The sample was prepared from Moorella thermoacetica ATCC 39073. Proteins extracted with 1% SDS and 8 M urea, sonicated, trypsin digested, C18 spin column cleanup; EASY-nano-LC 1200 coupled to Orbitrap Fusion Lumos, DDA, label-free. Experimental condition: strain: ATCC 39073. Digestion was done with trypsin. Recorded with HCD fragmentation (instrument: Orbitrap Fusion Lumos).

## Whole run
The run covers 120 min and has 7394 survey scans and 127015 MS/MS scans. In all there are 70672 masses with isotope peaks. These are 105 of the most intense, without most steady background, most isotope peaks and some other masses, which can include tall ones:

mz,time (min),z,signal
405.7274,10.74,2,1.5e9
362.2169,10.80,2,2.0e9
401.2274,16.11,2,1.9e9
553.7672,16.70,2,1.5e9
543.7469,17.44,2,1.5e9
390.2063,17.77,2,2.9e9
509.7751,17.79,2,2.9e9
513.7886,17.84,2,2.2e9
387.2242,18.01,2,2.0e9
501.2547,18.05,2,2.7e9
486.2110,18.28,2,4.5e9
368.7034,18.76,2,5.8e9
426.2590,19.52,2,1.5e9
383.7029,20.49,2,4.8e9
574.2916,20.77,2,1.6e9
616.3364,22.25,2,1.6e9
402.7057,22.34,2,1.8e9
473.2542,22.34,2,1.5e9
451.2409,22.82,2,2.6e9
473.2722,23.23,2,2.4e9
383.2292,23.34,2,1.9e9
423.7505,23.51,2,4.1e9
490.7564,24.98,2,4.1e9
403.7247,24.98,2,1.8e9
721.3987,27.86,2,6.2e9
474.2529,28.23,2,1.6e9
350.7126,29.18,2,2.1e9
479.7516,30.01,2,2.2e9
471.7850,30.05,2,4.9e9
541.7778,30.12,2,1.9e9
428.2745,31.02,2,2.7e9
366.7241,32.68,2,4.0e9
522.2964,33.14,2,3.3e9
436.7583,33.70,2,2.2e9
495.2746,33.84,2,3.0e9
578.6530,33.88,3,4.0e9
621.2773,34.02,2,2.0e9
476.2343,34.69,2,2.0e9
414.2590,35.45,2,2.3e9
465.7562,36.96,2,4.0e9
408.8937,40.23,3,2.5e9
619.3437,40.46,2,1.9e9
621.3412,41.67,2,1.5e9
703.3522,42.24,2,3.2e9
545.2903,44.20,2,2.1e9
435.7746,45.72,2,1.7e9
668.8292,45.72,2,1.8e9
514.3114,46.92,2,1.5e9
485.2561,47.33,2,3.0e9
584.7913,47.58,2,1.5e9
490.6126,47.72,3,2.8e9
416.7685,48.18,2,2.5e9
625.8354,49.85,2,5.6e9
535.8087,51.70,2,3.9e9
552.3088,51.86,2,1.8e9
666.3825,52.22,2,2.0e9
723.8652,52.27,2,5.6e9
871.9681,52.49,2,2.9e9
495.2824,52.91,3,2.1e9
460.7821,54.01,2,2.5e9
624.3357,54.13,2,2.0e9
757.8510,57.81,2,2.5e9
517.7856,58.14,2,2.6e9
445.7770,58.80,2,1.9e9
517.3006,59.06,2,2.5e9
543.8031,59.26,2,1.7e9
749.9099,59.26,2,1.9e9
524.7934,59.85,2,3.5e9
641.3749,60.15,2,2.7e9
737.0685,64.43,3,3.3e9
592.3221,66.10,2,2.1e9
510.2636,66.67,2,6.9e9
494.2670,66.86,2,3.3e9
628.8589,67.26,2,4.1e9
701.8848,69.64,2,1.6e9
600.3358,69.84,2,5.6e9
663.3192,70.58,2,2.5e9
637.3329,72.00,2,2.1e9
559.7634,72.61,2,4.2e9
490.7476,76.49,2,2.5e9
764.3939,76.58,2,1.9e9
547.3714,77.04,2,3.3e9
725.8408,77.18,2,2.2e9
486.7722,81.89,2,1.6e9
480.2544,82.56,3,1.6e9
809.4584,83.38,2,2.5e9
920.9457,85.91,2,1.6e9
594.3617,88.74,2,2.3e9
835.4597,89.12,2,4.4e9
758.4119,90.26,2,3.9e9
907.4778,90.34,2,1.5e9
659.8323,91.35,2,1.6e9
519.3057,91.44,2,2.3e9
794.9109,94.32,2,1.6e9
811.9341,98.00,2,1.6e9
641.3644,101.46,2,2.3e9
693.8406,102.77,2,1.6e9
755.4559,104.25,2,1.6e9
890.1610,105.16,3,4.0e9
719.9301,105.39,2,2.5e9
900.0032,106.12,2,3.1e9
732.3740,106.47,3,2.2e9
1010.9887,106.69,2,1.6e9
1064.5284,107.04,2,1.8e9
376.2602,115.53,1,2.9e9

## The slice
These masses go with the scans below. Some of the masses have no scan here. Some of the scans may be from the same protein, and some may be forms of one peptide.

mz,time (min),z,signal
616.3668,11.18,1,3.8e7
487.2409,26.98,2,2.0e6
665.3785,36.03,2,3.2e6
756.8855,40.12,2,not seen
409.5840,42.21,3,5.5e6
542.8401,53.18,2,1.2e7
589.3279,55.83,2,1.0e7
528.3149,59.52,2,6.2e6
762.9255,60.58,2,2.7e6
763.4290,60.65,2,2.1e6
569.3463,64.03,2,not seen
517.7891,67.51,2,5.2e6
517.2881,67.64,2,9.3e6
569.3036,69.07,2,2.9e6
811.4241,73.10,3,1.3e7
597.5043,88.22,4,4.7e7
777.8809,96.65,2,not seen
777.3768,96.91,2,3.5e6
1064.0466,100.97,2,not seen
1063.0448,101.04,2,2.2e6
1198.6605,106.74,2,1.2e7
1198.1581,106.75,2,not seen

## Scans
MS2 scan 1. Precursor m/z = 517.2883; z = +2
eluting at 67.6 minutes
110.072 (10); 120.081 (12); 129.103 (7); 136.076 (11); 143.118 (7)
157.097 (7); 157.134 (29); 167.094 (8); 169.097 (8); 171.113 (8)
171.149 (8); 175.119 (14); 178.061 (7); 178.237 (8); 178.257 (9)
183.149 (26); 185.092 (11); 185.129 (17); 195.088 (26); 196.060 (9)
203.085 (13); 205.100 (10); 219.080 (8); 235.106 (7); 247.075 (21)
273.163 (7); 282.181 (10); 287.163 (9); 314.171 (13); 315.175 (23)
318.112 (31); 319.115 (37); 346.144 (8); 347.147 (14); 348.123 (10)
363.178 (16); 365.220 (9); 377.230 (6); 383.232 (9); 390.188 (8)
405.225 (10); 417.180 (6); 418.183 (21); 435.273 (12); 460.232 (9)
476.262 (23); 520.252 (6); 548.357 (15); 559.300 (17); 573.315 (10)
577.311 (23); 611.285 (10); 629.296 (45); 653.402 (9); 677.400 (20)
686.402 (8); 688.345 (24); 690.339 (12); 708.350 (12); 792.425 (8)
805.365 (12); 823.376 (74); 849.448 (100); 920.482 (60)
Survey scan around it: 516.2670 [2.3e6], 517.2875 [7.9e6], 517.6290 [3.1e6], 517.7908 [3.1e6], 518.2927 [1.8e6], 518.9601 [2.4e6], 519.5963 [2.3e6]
Interpretation: LAGDEILFR
Estimated confidence: high
Peak labels: 120.08 imm(F); 157.13 a2; 175.12 y1; 185.13 b2; 435.27 y3; 548.36 y4; 677.40 y5; 792.43 y6; 849.45 y7; 920.48 y8

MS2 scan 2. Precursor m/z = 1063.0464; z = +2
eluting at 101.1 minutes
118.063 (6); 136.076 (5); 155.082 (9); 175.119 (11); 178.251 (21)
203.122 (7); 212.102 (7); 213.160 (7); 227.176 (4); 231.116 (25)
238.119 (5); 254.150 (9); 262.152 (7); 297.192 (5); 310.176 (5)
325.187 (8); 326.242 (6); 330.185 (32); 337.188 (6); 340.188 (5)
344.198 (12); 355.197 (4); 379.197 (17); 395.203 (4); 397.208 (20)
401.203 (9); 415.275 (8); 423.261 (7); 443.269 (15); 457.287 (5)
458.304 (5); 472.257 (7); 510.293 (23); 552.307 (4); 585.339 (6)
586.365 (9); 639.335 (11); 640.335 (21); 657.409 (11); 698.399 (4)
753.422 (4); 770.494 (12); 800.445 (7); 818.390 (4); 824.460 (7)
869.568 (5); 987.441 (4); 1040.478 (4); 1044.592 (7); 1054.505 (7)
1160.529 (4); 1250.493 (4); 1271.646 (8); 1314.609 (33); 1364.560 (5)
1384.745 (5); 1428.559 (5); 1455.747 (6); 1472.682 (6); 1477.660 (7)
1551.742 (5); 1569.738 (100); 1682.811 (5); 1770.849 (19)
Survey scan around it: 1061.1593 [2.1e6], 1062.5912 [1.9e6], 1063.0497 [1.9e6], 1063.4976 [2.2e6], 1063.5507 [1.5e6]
Interpretation: VMVLIPSAPYGTAAMVEGYR
Estimated confidence: fairly high
Peak labels: 136.08 imm(Y); 175.12 y1; 203.12 a2; 231.12 b2; 326.24 internal VLI; 330.19 b3; 344.20 internal MVL; 395.20 y3; 415.28 a4; 443.27 b4; 457.29 internal MVLI; 1054.51 y10; 1314.61 y12; 1472.68 y14; 1569.74 y15; 1682.81 y16

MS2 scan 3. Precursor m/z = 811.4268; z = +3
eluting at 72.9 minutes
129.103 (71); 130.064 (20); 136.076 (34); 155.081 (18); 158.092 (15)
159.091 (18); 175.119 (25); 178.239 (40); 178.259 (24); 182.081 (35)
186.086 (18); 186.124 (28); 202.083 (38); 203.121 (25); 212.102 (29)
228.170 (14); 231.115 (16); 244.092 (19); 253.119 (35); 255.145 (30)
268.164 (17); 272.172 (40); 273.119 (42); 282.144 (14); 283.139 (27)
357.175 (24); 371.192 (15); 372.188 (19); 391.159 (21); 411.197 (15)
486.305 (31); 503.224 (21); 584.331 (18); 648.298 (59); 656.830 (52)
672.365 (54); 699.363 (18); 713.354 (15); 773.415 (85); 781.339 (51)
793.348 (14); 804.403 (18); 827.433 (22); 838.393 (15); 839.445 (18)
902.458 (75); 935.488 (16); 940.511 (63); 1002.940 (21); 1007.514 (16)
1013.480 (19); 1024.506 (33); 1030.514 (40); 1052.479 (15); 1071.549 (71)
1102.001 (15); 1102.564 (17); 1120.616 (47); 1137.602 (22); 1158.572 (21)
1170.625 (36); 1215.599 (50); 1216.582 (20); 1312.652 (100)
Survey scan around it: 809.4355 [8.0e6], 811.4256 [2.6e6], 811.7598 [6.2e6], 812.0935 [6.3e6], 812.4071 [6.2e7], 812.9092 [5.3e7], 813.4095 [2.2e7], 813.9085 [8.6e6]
Interpretation: GKPPSPGLWSLPGGAQETGETLPR
Estimated confidence: high
Peak labels: 158.09 y1-NH3; 159.09 imm(W); 175.12 y1; 186.09 internal GGA; 186.12 b2; 212.10 internal PGG; 255.15 y2-NH3; 268.16 internal PGL; 272.17 y2; 282.14 internal PPS; 283.14 internal PGGA; 411.20 internal PGGAQ; 486.31 y4; 656.83 y13 2+; 672.37 y6; 773.42 y7; 902.46 y8; 1013.48 y9-NH3; 1024.51 b21 2+; 1030.51 y9; 1120.62 b11; 1158.57 y11; 1215.60 y12; 1312.65 y13
Probable co-eluting peptide: VKENIDQLMVSNAY [z=2] - 182.08 y1; 228.17 b2; 253.12 y2; 699.36 b6; 940.51 b8; 1071.55 b9; 1170.63 b10

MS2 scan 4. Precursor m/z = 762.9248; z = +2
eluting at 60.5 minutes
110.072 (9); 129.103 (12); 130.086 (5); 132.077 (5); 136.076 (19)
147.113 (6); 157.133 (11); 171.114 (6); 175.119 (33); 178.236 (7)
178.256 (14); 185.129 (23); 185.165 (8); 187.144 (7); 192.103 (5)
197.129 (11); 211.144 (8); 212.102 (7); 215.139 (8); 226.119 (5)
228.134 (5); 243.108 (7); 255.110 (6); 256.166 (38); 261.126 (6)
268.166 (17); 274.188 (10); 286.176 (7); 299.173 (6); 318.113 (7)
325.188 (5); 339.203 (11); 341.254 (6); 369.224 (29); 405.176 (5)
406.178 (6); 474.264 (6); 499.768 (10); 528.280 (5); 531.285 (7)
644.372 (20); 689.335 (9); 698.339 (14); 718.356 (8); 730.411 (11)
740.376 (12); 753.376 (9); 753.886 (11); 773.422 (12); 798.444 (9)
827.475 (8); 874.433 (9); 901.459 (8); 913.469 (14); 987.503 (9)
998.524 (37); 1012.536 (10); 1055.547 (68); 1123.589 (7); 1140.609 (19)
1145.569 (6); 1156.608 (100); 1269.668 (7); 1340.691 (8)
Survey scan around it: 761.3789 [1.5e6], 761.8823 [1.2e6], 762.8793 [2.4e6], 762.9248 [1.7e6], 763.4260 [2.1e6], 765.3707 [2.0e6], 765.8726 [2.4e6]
Interpretation: LTAVQVDNGPLLER
Estimated confidence: high
Peak labels: 175.12 y1; 187.14 a2; 197.13 b2-H2O; 215.14 b2; 268.17 b3-H2O; 286.18 b3; 798.44 y7; 913.47 y8; 1012.54 y9; 1123.59 y10-NH3; 1140.61 y10

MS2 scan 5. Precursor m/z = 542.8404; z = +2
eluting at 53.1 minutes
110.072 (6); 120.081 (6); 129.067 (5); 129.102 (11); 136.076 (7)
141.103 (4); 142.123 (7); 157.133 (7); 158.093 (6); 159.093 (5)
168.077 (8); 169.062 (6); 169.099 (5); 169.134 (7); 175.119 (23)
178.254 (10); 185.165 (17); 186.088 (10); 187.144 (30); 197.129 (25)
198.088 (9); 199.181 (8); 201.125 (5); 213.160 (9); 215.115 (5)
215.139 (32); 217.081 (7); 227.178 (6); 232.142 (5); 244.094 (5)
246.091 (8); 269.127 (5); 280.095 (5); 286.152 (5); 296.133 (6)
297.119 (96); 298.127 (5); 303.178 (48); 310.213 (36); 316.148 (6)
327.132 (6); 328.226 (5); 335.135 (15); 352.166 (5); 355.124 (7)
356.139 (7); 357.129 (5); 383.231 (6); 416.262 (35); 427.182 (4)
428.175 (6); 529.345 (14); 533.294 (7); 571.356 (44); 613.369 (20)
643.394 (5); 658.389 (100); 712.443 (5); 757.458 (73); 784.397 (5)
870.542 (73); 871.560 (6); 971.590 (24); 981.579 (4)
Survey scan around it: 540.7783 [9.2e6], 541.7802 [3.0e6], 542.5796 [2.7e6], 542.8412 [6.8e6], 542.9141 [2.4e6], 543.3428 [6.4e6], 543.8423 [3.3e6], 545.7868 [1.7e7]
Interpretation: ITLVSPVVTR
Estimated confidence: high
Peak labels: 158.09 y1-NH3; 175.12 y1; 185.17 internal LV-CO; 187.14 a2; 197.13 b2-H2O; 201.13 internal VT; 213.16 internal LV; 215.14 b2; 310.21 b3-H2O; 328.23 b3; 383.23 internal VSPV; 571.36 y5; 658.39 y6; 757.46 y7; 870.54 y8; 971.59 y9

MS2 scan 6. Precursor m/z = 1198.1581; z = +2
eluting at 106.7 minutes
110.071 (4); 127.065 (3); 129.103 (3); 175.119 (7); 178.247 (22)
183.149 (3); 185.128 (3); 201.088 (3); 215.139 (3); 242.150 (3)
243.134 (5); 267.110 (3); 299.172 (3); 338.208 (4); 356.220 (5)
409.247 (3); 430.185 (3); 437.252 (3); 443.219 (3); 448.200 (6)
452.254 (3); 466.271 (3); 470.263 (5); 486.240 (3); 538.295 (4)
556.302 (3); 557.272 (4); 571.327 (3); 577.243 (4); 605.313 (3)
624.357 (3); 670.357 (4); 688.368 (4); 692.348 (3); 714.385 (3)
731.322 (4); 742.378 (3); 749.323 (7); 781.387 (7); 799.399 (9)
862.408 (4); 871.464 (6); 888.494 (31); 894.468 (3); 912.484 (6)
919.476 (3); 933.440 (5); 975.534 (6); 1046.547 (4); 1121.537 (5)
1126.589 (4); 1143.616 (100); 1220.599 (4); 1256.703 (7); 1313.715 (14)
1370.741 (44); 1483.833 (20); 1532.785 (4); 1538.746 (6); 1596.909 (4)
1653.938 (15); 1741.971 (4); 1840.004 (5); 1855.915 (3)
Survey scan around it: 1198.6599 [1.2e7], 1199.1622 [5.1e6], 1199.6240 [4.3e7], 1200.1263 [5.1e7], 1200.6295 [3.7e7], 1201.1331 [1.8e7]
Interpretation: ELLAEWGLLGGIPASPPTGVVYR
Estimated confidence: high
Peak labels: 175.12 y1; 185.13 internal LA; 201.09 internal AE; 215.14 a2; 243.13 b2; 338.21 b3-H2O; 356.22 b3; 409.25 b4-H2O; 437.25 y3; 452.25 internal PPTGV; 538.30 b5-H2O; 556.30 b5; 714.39 a6; 742.38 b6; 781.39 b7-H2O; 799.40 b7; 871.46 y8-NH3; 888.49 y8; 894.47 b8-H2O; 912.48 b8; 975.53 y9; 1126.59 y11-NH3; 1143.62 y11; 1256.70 y12; 1313.72 y13; 1370.74 y14; 1483.83 y15; 1596.91 y16; 1653.94 y17; 1840.00 y18
Probable co-eluting peptide: FYHETAIAIQVSDNLSSEELK [z=2] - 448.20 b3; 577.24 b4; 605.31 y5; 692.35 y6; 749.32 b6; 862.41 b7; 919.48 y8; 1121.54 y10; 1220.60 y11; 1532.79 y14

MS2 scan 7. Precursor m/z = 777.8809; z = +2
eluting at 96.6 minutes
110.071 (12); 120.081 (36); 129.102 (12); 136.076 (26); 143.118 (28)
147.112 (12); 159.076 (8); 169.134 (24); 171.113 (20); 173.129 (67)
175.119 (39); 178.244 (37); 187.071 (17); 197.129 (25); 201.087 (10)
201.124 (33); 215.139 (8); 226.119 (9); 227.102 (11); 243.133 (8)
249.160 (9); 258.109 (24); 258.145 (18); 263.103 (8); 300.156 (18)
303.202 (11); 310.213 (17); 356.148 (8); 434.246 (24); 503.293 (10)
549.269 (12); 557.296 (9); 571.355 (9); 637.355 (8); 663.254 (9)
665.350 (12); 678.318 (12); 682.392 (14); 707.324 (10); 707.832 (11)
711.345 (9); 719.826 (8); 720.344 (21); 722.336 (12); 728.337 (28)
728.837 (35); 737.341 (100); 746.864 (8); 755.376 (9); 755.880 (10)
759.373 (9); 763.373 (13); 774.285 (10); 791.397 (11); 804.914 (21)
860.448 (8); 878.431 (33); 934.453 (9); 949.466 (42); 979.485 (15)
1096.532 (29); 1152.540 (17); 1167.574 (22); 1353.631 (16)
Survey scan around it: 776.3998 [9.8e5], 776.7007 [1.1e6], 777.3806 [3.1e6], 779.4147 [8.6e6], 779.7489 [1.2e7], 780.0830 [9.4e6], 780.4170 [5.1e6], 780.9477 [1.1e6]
Interpretation: SLGEAFASIEDMGVK via the M+1 peak
Estimated confidence: high
Peak labels: 120.08 imm(F); 129.10 y1-H2O; 147.11 y1; 173.13 a2; 201.12 b2; 258.11 internal GEA; 258.15 b3; 300.16 internal LGE; 303.20 y3; 434.25 y4; 549.27 y5; 678.32 y6; 763.37 b8; 791.40 y7; 878.43 y8; 949.47 y9; 1096.53 y10; 1167.57 y11; 1353.63 y13

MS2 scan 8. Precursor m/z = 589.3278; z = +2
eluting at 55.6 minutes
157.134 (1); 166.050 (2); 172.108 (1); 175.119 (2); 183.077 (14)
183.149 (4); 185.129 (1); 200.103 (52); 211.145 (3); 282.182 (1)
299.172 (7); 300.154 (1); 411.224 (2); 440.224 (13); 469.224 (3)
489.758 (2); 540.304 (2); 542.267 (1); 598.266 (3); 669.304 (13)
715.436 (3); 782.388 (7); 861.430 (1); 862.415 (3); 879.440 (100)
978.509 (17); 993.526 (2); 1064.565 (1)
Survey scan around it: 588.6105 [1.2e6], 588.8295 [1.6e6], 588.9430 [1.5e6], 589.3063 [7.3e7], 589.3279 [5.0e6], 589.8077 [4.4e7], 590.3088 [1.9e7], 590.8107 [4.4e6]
Interpretation: IADYPLTSGLK
Estimated confidence: fairly high
Peak labels: 157.13 a2; 185.13 b2; 300.15 b3; 542.27 b5-H2O; 715.44 y7; 861.43 b8; 993.53 y9; 1064.57 y10
Probable co-eluting peptide: AQVPLAEMYR [z=2] - 175.12 y1; 200.10 b2; 299.17 b3; 469.22 y3; 598.27 y4; 669.30 y5; 782.39 y6; 879.44 y7; 978.51 y8

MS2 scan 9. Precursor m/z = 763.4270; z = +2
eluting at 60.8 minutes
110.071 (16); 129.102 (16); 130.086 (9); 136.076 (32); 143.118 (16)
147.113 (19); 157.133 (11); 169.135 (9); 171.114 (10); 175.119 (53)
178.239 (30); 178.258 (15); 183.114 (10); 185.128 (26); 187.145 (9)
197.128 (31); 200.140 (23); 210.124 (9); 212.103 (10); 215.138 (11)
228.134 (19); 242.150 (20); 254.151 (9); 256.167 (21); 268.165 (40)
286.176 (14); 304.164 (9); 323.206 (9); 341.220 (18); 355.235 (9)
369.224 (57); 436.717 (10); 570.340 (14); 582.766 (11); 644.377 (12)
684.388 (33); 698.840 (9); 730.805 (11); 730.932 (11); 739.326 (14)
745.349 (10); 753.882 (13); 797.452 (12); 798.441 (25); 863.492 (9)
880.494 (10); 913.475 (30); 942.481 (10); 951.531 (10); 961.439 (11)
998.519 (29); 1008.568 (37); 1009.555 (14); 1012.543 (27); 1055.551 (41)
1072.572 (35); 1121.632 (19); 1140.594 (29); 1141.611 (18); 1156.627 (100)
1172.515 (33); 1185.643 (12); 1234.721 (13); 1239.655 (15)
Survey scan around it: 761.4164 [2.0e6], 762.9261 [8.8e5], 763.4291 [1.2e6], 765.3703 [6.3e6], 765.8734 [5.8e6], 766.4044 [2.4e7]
Interpretation: LTAVQVDNGPLLER via the M+1 peak
Estimated confidence: high
Peak labels: 175.12 y1; 187.15 a2; 197.13 b2-H2O; 215.14 b2; 268.17 b3-H2O; 286.18 b3; 304.16 y2; 798.44 y7; 913.48 y8; 1012.54 y9; 1140.59 y10; 1239.66 y11

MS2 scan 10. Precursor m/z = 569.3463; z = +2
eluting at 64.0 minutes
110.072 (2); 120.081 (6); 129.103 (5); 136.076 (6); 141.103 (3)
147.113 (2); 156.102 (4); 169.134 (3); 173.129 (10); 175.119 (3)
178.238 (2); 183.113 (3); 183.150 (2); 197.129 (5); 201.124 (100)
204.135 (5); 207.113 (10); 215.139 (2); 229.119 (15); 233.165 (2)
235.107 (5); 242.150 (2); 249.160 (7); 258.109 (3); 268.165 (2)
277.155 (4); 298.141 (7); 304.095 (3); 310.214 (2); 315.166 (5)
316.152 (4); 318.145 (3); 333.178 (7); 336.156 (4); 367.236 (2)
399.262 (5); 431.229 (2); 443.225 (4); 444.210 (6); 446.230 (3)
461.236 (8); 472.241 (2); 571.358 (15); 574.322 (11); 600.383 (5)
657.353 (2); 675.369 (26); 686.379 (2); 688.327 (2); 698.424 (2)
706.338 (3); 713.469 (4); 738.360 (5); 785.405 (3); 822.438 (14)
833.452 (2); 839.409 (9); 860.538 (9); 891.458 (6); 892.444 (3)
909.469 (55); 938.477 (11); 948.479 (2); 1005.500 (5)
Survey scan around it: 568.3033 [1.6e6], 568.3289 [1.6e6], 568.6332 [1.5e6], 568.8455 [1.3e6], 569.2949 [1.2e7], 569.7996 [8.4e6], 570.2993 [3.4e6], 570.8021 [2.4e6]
Interpretation: YLFLSLRPK via the M+1 peak
Estimated confidence: low
Peak labels: 120.08 imm(F); 129.10 y1-H2O; 136.08 imm(Y); 147.11 y1; 249.16 a2; 277.16 b2; 600.38 y5; 713.47 y6; 860.54 y7

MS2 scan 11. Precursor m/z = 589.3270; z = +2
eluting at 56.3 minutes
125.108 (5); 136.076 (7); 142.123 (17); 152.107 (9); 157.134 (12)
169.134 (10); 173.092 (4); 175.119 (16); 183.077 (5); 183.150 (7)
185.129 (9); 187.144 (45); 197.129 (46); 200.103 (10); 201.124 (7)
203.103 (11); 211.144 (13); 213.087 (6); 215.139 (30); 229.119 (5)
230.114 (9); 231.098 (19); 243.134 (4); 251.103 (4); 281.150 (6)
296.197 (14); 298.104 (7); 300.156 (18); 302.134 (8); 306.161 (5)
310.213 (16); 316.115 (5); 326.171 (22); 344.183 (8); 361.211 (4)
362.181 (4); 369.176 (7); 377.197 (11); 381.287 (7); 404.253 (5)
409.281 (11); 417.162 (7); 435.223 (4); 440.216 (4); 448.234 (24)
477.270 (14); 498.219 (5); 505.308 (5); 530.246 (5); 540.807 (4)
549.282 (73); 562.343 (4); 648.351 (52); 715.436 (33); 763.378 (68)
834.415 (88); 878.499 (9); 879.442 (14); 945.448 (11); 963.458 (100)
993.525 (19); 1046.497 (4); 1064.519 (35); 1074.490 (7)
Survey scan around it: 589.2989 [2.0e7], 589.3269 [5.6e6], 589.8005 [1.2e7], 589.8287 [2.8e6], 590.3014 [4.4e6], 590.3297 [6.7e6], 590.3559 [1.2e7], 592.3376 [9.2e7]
The same precursor as scan 8. The peaks in common include that scan's b2, b3, y7 and y9.
Interpretation: IADYPLTSGLK
Estimated confidence: fairly high
Peak labels: 136.08 imm(Y); 157.13 a2; 185.13 b2; 300.16 b3; 404.25 y4; 715.44 y7; 878.50 y8; 993.53 y9
Probable co-eluting peptide: LTEADVTAAMR [z=2] - 175.12 y1; 215.14 b2; 306.16 y2; 344.18 b3; 377.20 y3; 448.23 y4; 530.25 b5; 549.28 y5; 648.35 y6; 763.38 y7; 834.42 y8; 963.46 y9

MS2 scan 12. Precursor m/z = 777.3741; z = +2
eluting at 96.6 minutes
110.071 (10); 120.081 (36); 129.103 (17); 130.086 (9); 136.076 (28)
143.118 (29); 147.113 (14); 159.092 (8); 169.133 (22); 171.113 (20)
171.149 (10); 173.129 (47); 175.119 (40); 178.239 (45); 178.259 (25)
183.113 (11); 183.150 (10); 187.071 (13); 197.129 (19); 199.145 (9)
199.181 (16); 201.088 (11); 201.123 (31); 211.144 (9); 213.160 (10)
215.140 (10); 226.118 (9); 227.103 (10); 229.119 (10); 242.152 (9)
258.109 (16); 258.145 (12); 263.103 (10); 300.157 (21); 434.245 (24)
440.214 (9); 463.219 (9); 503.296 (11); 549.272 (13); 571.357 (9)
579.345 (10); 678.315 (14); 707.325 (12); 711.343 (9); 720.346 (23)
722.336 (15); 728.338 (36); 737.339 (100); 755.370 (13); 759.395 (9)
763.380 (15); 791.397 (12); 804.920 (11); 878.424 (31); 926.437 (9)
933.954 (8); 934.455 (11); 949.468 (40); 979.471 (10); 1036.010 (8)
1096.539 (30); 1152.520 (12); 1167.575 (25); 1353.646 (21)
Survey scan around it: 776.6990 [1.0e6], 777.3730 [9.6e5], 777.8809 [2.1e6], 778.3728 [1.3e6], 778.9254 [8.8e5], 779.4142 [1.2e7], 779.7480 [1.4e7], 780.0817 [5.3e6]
Interpretation: SLGEAFASIEDMGVK
Estimated confidence: fairly high
Peak labels: 120.08 imm(F); 129.10 y1-H2O; 130.09 y1-NH3; 147.11 y1; 173.13 a2; 183.11 b2-H2O; 201.12 b2; 258.11 internal GEA; 258.15 b3; 300.16 internal LGE; 434.25 y4; 440.21 b5-H2O; 549.27 y5; 678.32 y6; 791.40 y7; 878.42 y8; 949.47 y9; 1096.54 y10; 1167.58 y11; 1353.65 y13

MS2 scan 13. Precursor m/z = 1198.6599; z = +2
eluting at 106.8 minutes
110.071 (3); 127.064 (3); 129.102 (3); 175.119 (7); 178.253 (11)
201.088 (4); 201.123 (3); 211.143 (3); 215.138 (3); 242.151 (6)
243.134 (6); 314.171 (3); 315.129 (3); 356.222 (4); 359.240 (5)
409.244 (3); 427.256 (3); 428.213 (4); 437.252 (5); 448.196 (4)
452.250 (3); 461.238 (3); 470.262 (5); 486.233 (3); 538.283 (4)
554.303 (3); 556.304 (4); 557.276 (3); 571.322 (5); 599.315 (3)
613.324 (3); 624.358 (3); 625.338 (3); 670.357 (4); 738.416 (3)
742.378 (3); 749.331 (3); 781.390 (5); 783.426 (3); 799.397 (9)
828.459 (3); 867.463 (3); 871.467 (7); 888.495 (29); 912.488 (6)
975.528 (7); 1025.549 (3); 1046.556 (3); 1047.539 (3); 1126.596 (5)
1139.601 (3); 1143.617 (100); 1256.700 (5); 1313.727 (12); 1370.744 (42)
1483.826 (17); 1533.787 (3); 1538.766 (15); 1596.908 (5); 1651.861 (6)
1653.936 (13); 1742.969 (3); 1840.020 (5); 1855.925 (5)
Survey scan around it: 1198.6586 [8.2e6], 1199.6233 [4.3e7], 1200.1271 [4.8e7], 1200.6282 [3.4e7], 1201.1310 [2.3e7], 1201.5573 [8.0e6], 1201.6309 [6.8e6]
Interpretation: ELLAEWGLLGGIPASPPTGVVYR via the M+1 peak
Estimated confidence: high
Peak labels: 175.12 y1; 201.09 internal AE; 211.14 internal IP; 215.14 a2; 243.13 b2; 314.17 internal LAE; 356.22 b3; 409.24 b4-H2O; 427.26 b4; 437.25 y3; 452.25 internal PPTGV; 486.23 internal EWGL; 538.28 b5-H2O; 556.30 b5; 742.38 b6; 781.39 b7-H2O; 799.40 b7; 871.47 y8-NH3; 888.50 y8; 912.49 b8; 975.53 y9; 1046.56 y10; 1126.60 y11-NH3; 1139.60 b11; 1143.62 y11; 1256.70 y12; 1313.73 y13; 1370.74 y14; 1483.83 y15; 1596.91 y16; 1653.94 y17; 1840.02 y18

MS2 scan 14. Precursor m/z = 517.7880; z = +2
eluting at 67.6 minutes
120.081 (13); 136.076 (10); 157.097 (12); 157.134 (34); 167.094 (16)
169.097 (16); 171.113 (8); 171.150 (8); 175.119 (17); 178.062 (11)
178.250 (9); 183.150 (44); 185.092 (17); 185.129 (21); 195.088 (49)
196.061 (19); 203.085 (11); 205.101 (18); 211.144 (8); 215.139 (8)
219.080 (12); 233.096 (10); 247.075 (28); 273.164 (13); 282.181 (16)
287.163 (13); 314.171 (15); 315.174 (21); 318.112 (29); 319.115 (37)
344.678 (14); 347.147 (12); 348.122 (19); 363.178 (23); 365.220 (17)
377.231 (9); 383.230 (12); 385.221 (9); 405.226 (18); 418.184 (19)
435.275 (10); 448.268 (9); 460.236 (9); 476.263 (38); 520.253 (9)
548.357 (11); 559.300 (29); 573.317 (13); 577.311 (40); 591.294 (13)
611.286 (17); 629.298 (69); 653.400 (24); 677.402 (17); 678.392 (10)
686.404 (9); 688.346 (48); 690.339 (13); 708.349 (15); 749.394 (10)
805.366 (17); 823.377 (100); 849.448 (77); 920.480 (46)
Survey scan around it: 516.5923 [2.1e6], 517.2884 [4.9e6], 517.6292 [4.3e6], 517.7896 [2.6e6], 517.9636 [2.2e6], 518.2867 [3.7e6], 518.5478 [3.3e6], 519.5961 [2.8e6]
Interpretation: LAGDEILFR via the M+1 peak
Estimated confidence: high
Peak labels: 120.08 imm(F); 157.13 a2; 175.12 y1; 185.13 b2; 435.28 y3; 548.36 y4; 677.40 y5; 849.45 y7; 920.48 y8

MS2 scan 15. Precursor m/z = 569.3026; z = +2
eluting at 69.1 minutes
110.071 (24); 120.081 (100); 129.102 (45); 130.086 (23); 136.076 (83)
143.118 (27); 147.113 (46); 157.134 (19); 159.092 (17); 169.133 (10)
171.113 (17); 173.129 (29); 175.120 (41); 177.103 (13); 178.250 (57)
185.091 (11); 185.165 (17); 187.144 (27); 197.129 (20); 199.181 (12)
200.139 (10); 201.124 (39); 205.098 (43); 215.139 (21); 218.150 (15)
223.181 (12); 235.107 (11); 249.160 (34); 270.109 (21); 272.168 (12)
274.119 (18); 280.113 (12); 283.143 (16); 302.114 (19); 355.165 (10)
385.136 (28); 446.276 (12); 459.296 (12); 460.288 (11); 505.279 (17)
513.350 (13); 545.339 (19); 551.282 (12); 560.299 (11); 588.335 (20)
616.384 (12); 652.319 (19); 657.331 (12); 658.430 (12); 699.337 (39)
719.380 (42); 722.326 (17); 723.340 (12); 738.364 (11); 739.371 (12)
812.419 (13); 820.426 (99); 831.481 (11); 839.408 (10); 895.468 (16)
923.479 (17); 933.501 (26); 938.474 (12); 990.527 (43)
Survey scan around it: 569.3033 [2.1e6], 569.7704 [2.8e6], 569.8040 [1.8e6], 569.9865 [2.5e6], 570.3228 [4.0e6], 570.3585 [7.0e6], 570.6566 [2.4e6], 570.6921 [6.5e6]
Interpretation: FGLTMEQLAK
Estimated confidence: high
Peak labels: 120.08 imm(F); 129.10 y1-H2O; 130.09 y1-NH3; 147.11 y1; 177.10 a2; 200.14 y2-H2O; 201.12 y2-NH3; 205.10 b2; 218.15 y2; 459.30 y4; 560.30 p-H2O 2+; 588.34 y5; 719.38 y6; 820.43 y7; 933.50 y8; 990.53 y9

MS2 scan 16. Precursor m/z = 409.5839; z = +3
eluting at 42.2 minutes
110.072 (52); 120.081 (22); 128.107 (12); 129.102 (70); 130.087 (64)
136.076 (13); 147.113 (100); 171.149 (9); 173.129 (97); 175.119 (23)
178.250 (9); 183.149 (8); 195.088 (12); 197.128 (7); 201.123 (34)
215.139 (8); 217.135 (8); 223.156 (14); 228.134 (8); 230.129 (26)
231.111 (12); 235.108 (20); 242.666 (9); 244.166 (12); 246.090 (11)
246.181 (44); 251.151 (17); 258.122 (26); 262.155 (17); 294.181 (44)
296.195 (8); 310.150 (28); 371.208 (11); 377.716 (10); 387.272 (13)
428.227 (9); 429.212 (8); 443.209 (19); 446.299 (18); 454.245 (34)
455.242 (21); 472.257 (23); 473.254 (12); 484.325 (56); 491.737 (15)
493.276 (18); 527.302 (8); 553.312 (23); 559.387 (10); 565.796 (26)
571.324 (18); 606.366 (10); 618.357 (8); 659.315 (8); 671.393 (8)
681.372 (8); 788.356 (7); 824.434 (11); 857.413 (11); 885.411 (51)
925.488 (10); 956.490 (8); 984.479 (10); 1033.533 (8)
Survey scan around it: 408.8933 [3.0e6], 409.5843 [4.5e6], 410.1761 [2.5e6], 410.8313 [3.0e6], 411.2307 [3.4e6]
Interpretation: HLLELHPLVR
Estimated confidence: high
Peak labels: 110.07 imm(H); 175.12 y1; 223.16 a2; 242.67 y4 2+; 251.15 b2; 387.27 y3; 484.33 y4; 493.28 b4; 606.37 b5

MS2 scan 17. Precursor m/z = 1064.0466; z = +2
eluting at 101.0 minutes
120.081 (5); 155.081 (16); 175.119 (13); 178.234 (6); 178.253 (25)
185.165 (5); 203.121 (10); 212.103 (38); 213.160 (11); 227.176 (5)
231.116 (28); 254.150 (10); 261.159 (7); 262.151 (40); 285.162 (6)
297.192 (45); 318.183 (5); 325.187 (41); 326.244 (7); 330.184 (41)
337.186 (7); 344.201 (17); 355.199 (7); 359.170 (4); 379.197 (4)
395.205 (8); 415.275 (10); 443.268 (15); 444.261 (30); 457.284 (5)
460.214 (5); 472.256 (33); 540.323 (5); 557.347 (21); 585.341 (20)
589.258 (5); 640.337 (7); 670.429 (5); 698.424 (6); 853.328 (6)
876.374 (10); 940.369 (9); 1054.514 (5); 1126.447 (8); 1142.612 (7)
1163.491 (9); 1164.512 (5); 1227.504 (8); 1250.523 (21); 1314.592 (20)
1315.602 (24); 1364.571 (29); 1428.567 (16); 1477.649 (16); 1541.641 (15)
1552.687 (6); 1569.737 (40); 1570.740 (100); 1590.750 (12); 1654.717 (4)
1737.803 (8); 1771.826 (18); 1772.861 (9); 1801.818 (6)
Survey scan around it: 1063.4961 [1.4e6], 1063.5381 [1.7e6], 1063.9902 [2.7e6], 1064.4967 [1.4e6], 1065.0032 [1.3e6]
Interpretation: VMVLIPSAPYGTAAMVEGYR via the M+2 peak
Estimated confidence: fairly high
Peak labels: 175.12 y1; 203.12 a2; 231.12 b2; 330.18 b3; 395.21 y3; 415.28 a4; 443.27 b4; 1569.74 y15; 1570.74 y15 13C

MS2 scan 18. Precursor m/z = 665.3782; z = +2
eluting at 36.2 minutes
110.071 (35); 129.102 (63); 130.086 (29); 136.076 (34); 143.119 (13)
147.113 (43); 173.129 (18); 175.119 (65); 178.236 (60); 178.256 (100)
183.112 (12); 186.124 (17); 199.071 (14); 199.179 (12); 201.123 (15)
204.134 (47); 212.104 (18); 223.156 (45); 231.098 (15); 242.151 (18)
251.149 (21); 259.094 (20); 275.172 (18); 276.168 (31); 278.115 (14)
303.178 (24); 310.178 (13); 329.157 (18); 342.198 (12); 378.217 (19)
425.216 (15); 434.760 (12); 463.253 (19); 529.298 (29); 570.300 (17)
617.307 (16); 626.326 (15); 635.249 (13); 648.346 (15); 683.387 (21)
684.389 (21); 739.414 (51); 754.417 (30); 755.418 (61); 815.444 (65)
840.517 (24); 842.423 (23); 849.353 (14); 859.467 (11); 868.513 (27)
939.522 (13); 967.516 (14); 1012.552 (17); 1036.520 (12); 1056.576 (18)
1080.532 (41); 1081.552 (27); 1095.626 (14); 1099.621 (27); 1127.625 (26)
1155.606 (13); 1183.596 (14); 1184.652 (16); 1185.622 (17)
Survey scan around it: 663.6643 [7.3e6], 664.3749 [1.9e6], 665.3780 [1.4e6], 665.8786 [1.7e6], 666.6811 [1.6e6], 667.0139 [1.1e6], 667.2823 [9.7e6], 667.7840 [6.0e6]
Interpretation: RGDLQIAISTAGK
Estimated confidence: fairly high
Peak labels: 129.10 y1-H2O; 130.09 y1-NH3; 147.11 y1; 186.12 y2-H2O; 204.13 y2; 275.17 y3; 329.16 b3; 342.20 b6 2+; 425.22 b4-NH3; 463.25 y5; 570.30 b5; 683.39 b6; 754.42 b7

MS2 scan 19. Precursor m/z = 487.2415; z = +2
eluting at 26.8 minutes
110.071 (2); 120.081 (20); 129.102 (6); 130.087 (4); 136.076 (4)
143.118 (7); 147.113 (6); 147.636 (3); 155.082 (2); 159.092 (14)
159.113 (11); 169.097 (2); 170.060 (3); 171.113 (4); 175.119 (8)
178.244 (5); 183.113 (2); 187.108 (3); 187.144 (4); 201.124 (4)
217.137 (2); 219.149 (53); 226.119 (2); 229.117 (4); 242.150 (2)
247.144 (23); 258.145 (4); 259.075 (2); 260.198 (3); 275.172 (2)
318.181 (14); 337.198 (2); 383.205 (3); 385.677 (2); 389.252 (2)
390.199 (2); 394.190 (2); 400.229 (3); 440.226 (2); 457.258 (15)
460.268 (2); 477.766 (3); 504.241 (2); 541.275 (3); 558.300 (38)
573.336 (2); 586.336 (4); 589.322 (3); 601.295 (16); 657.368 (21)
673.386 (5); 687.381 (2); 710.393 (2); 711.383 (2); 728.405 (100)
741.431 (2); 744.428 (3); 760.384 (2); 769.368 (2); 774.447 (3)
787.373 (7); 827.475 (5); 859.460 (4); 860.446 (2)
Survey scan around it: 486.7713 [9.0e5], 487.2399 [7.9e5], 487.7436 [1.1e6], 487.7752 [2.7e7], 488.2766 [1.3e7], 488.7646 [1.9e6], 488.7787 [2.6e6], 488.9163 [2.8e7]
Interpretation: SVWPNDQK
Estimated confidence: high
Peak labels: 129.10 y1-H2O; 130.09 y1-NH3; 147.11 y1; 159.09 imm(W); 159.11 a2; 169.10 b2-H2O; 187.11 b2; 258.15 y2-NH3; 275.17 y2; 385.68 y6-NH3 2+; 390.20 y3; 394.19 y6 2+; 504.24 y4; 601.30 y5; 769.37 y6-H2O; 787.37 y6
Probable co-eluting peptide: FVAVTGPQR [z=2] - 175.12 y1; 247.14 b2; 318.18 b3; 400.23 y3; 558.30 y5; 657.37 y6; 728.41 y7; 827.48 y8

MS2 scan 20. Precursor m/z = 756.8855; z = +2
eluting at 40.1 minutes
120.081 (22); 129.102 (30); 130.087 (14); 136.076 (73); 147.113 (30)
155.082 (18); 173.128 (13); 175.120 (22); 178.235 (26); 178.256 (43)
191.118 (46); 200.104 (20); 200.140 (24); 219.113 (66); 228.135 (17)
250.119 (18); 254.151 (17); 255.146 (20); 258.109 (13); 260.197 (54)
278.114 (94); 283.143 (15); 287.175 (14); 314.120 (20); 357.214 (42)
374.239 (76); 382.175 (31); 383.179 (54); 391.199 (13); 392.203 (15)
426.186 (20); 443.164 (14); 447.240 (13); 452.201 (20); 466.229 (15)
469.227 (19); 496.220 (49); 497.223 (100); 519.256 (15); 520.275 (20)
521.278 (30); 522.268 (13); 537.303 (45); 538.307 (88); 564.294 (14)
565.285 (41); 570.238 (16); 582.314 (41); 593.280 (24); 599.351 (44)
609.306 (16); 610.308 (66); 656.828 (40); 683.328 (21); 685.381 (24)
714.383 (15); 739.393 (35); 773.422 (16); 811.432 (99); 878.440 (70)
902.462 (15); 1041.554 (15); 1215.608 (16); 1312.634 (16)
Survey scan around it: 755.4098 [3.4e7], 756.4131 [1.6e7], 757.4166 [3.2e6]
Relative to scan 3, the neutral mass is about 919.50 Da lighter. Shared peaks include scan 3's y1, y7, y8, y12, y13 and y13 2+.
Interpretation: SLPGGAQETGETLPR
Estimated confidence: medium
Close rivals: QAMEQLPDGPVQAK via the M+1 peak [very low]
Peak labels (top candidate): 173.13 a2; 175.12 y1; 255.15 y2-NH3; 656.83 y13 2+; 773.42 y7; 902.46 y8; 1215.61 y12; 1312.63 y13

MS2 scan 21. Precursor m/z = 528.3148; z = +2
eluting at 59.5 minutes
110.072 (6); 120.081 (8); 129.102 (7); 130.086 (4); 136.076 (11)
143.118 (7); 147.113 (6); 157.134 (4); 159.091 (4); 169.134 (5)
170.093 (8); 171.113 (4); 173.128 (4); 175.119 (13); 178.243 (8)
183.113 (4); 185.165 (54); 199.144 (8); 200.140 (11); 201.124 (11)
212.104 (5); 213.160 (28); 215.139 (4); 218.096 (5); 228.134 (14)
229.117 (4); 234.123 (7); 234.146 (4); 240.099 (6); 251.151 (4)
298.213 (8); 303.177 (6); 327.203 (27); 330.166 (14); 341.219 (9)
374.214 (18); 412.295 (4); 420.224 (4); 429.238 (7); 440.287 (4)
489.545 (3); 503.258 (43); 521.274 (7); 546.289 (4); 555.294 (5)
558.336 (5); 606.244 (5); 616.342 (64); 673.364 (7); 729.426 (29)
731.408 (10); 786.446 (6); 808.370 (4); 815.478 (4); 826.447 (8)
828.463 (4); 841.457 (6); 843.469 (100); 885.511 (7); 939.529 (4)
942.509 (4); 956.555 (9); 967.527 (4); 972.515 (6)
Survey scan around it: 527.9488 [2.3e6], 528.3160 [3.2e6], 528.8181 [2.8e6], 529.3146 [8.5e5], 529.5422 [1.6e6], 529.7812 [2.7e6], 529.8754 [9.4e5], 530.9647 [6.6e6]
Interpretation: VLNLLEAGAR
Estimated confidence: high
Peak labels: 175.12 y1; 185.17 a2; 200.14 internal LN-CO; 213.16 b2; 228.13 internal LN; 303.18 y3; 327.20 b3; 341.22 internal LNL; 374.21 y4; 412.30 a4; 440.29 b4; 503.26 y5; 616.34 y6; 729.43 y7; 826.45 y8-NH3; 843.47 y8; 939.53 y9-NH3; 956.56 y9
Probable co-eluting peptide: NMILHSGPPITWSK [z=3] - 147.11 y1; 234.15 y2; 420.22 y3; 521.27 y4; 731.41 y6; 828.46 y7; 972.52 y9

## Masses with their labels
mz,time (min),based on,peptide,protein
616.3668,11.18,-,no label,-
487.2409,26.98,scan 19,SVWPNDQK,precorrin-2 dehydrogenase (Q2RJ24)
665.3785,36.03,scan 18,RGDLQIAISTAGK,precorrin-2 dehydrogenase (Q2RJ24)
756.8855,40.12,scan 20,SLPGGAQETGETLPR (uncertain),"NUDIX hydrolase (Q2RKW1), if the peptide is right"
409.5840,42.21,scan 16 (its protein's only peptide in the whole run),HLLELHPLVR,UbiA prenyltransferase (Q2RGZ8) (rests on one peptide)
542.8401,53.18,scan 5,ITLVSPVVTR,precorrin-2 dehydrogenase (Q2RJ24)
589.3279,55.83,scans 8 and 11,IADYPLTSGLK,NUDIX hydrolase (Q2RKW1)
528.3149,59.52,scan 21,VLNLLEAGAR,precorrin-2 dehydrogenase (Q2RJ24)
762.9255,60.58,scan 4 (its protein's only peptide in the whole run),LTAVQVDNGPLLER,"4Fe-4S ferredoxin, iron-sulfur binding protein (Q2RL52) (rests on one peptide)"
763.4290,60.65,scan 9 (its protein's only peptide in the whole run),LTAVQVDNGPLLER via the M+1 peak,"4Fe-4S ferredoxin, iron-sulfur binding protein (Q2RL52) (rests on one peptide)"
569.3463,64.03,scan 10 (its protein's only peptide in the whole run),YLFLSLRPK via the M+1 peak (uncertain),"UbiA prenyltransferase (Q2RGZ8), if the peptide is right (rests on one peptide)"
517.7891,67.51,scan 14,LAGDEILFR via the M+1 peak,precorrin-2 dehydrogenase (Q2RJ24)
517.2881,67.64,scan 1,LAGDEILFR,precorrin-2 dehydrogenase (Q2RJ24)
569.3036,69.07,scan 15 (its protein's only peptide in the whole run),FGLTMEQLAK,Acetyl-CoA acetyltransferase (Q2RJ15) (rests on one peptide)
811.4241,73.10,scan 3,GKPPSPGLWSLPGGAQETGETLPR,NUDIX hydrolase (Q2RKW1)
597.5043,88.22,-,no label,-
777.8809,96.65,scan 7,SLGEAFASIEDMGVK via the M+1 peak,DsrE-like protein (Q2RLC4)
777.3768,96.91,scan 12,SLGEAFASIEDMGVK,DsrE-like protein (Q2RLC4)
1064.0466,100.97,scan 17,VMVLIPSAPYGTAAMVEGYR via the M+2 peak,DsrE-like protein (Q2RLC4)
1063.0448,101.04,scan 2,VMVLIPSAPYGTAAMVEGYR,DsrE-like protein (Q2RLC4)
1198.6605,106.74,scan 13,ELLAEWGLLGGIPASPPTGVVYR via the M+1 peak,NUDIX hydrolase (Q2RKW1)
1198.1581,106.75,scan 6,ELLAEWGLLGGIPASPPTGVVYR,NUDIX hydrolase (Q2RKW1)

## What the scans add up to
- Scans 1, 5, 14, 18, 19 and 21: 5 peptides of precorrin-2 dehydrogenase (Moth_1251, Q2RJ24). These scans cover residues 28-47, 119-131, 167-174 and 183-191 of its 214 residues.
- Scans 2, 7, 12 and 17: 2 peptides of DsrE-like protein (Moth_0434, Q2RLC4). These scans cover residues 4-23 and 60-74 of its 116 residues.
- Scans 3, 6, 8, 11 and 13: 3 peptides of NUDIX hydrolase (Moth_0598, Q2RKW1). These scans cover residues 30-53 and 122-155 of its 162 residues. Scan 20 may belong here too.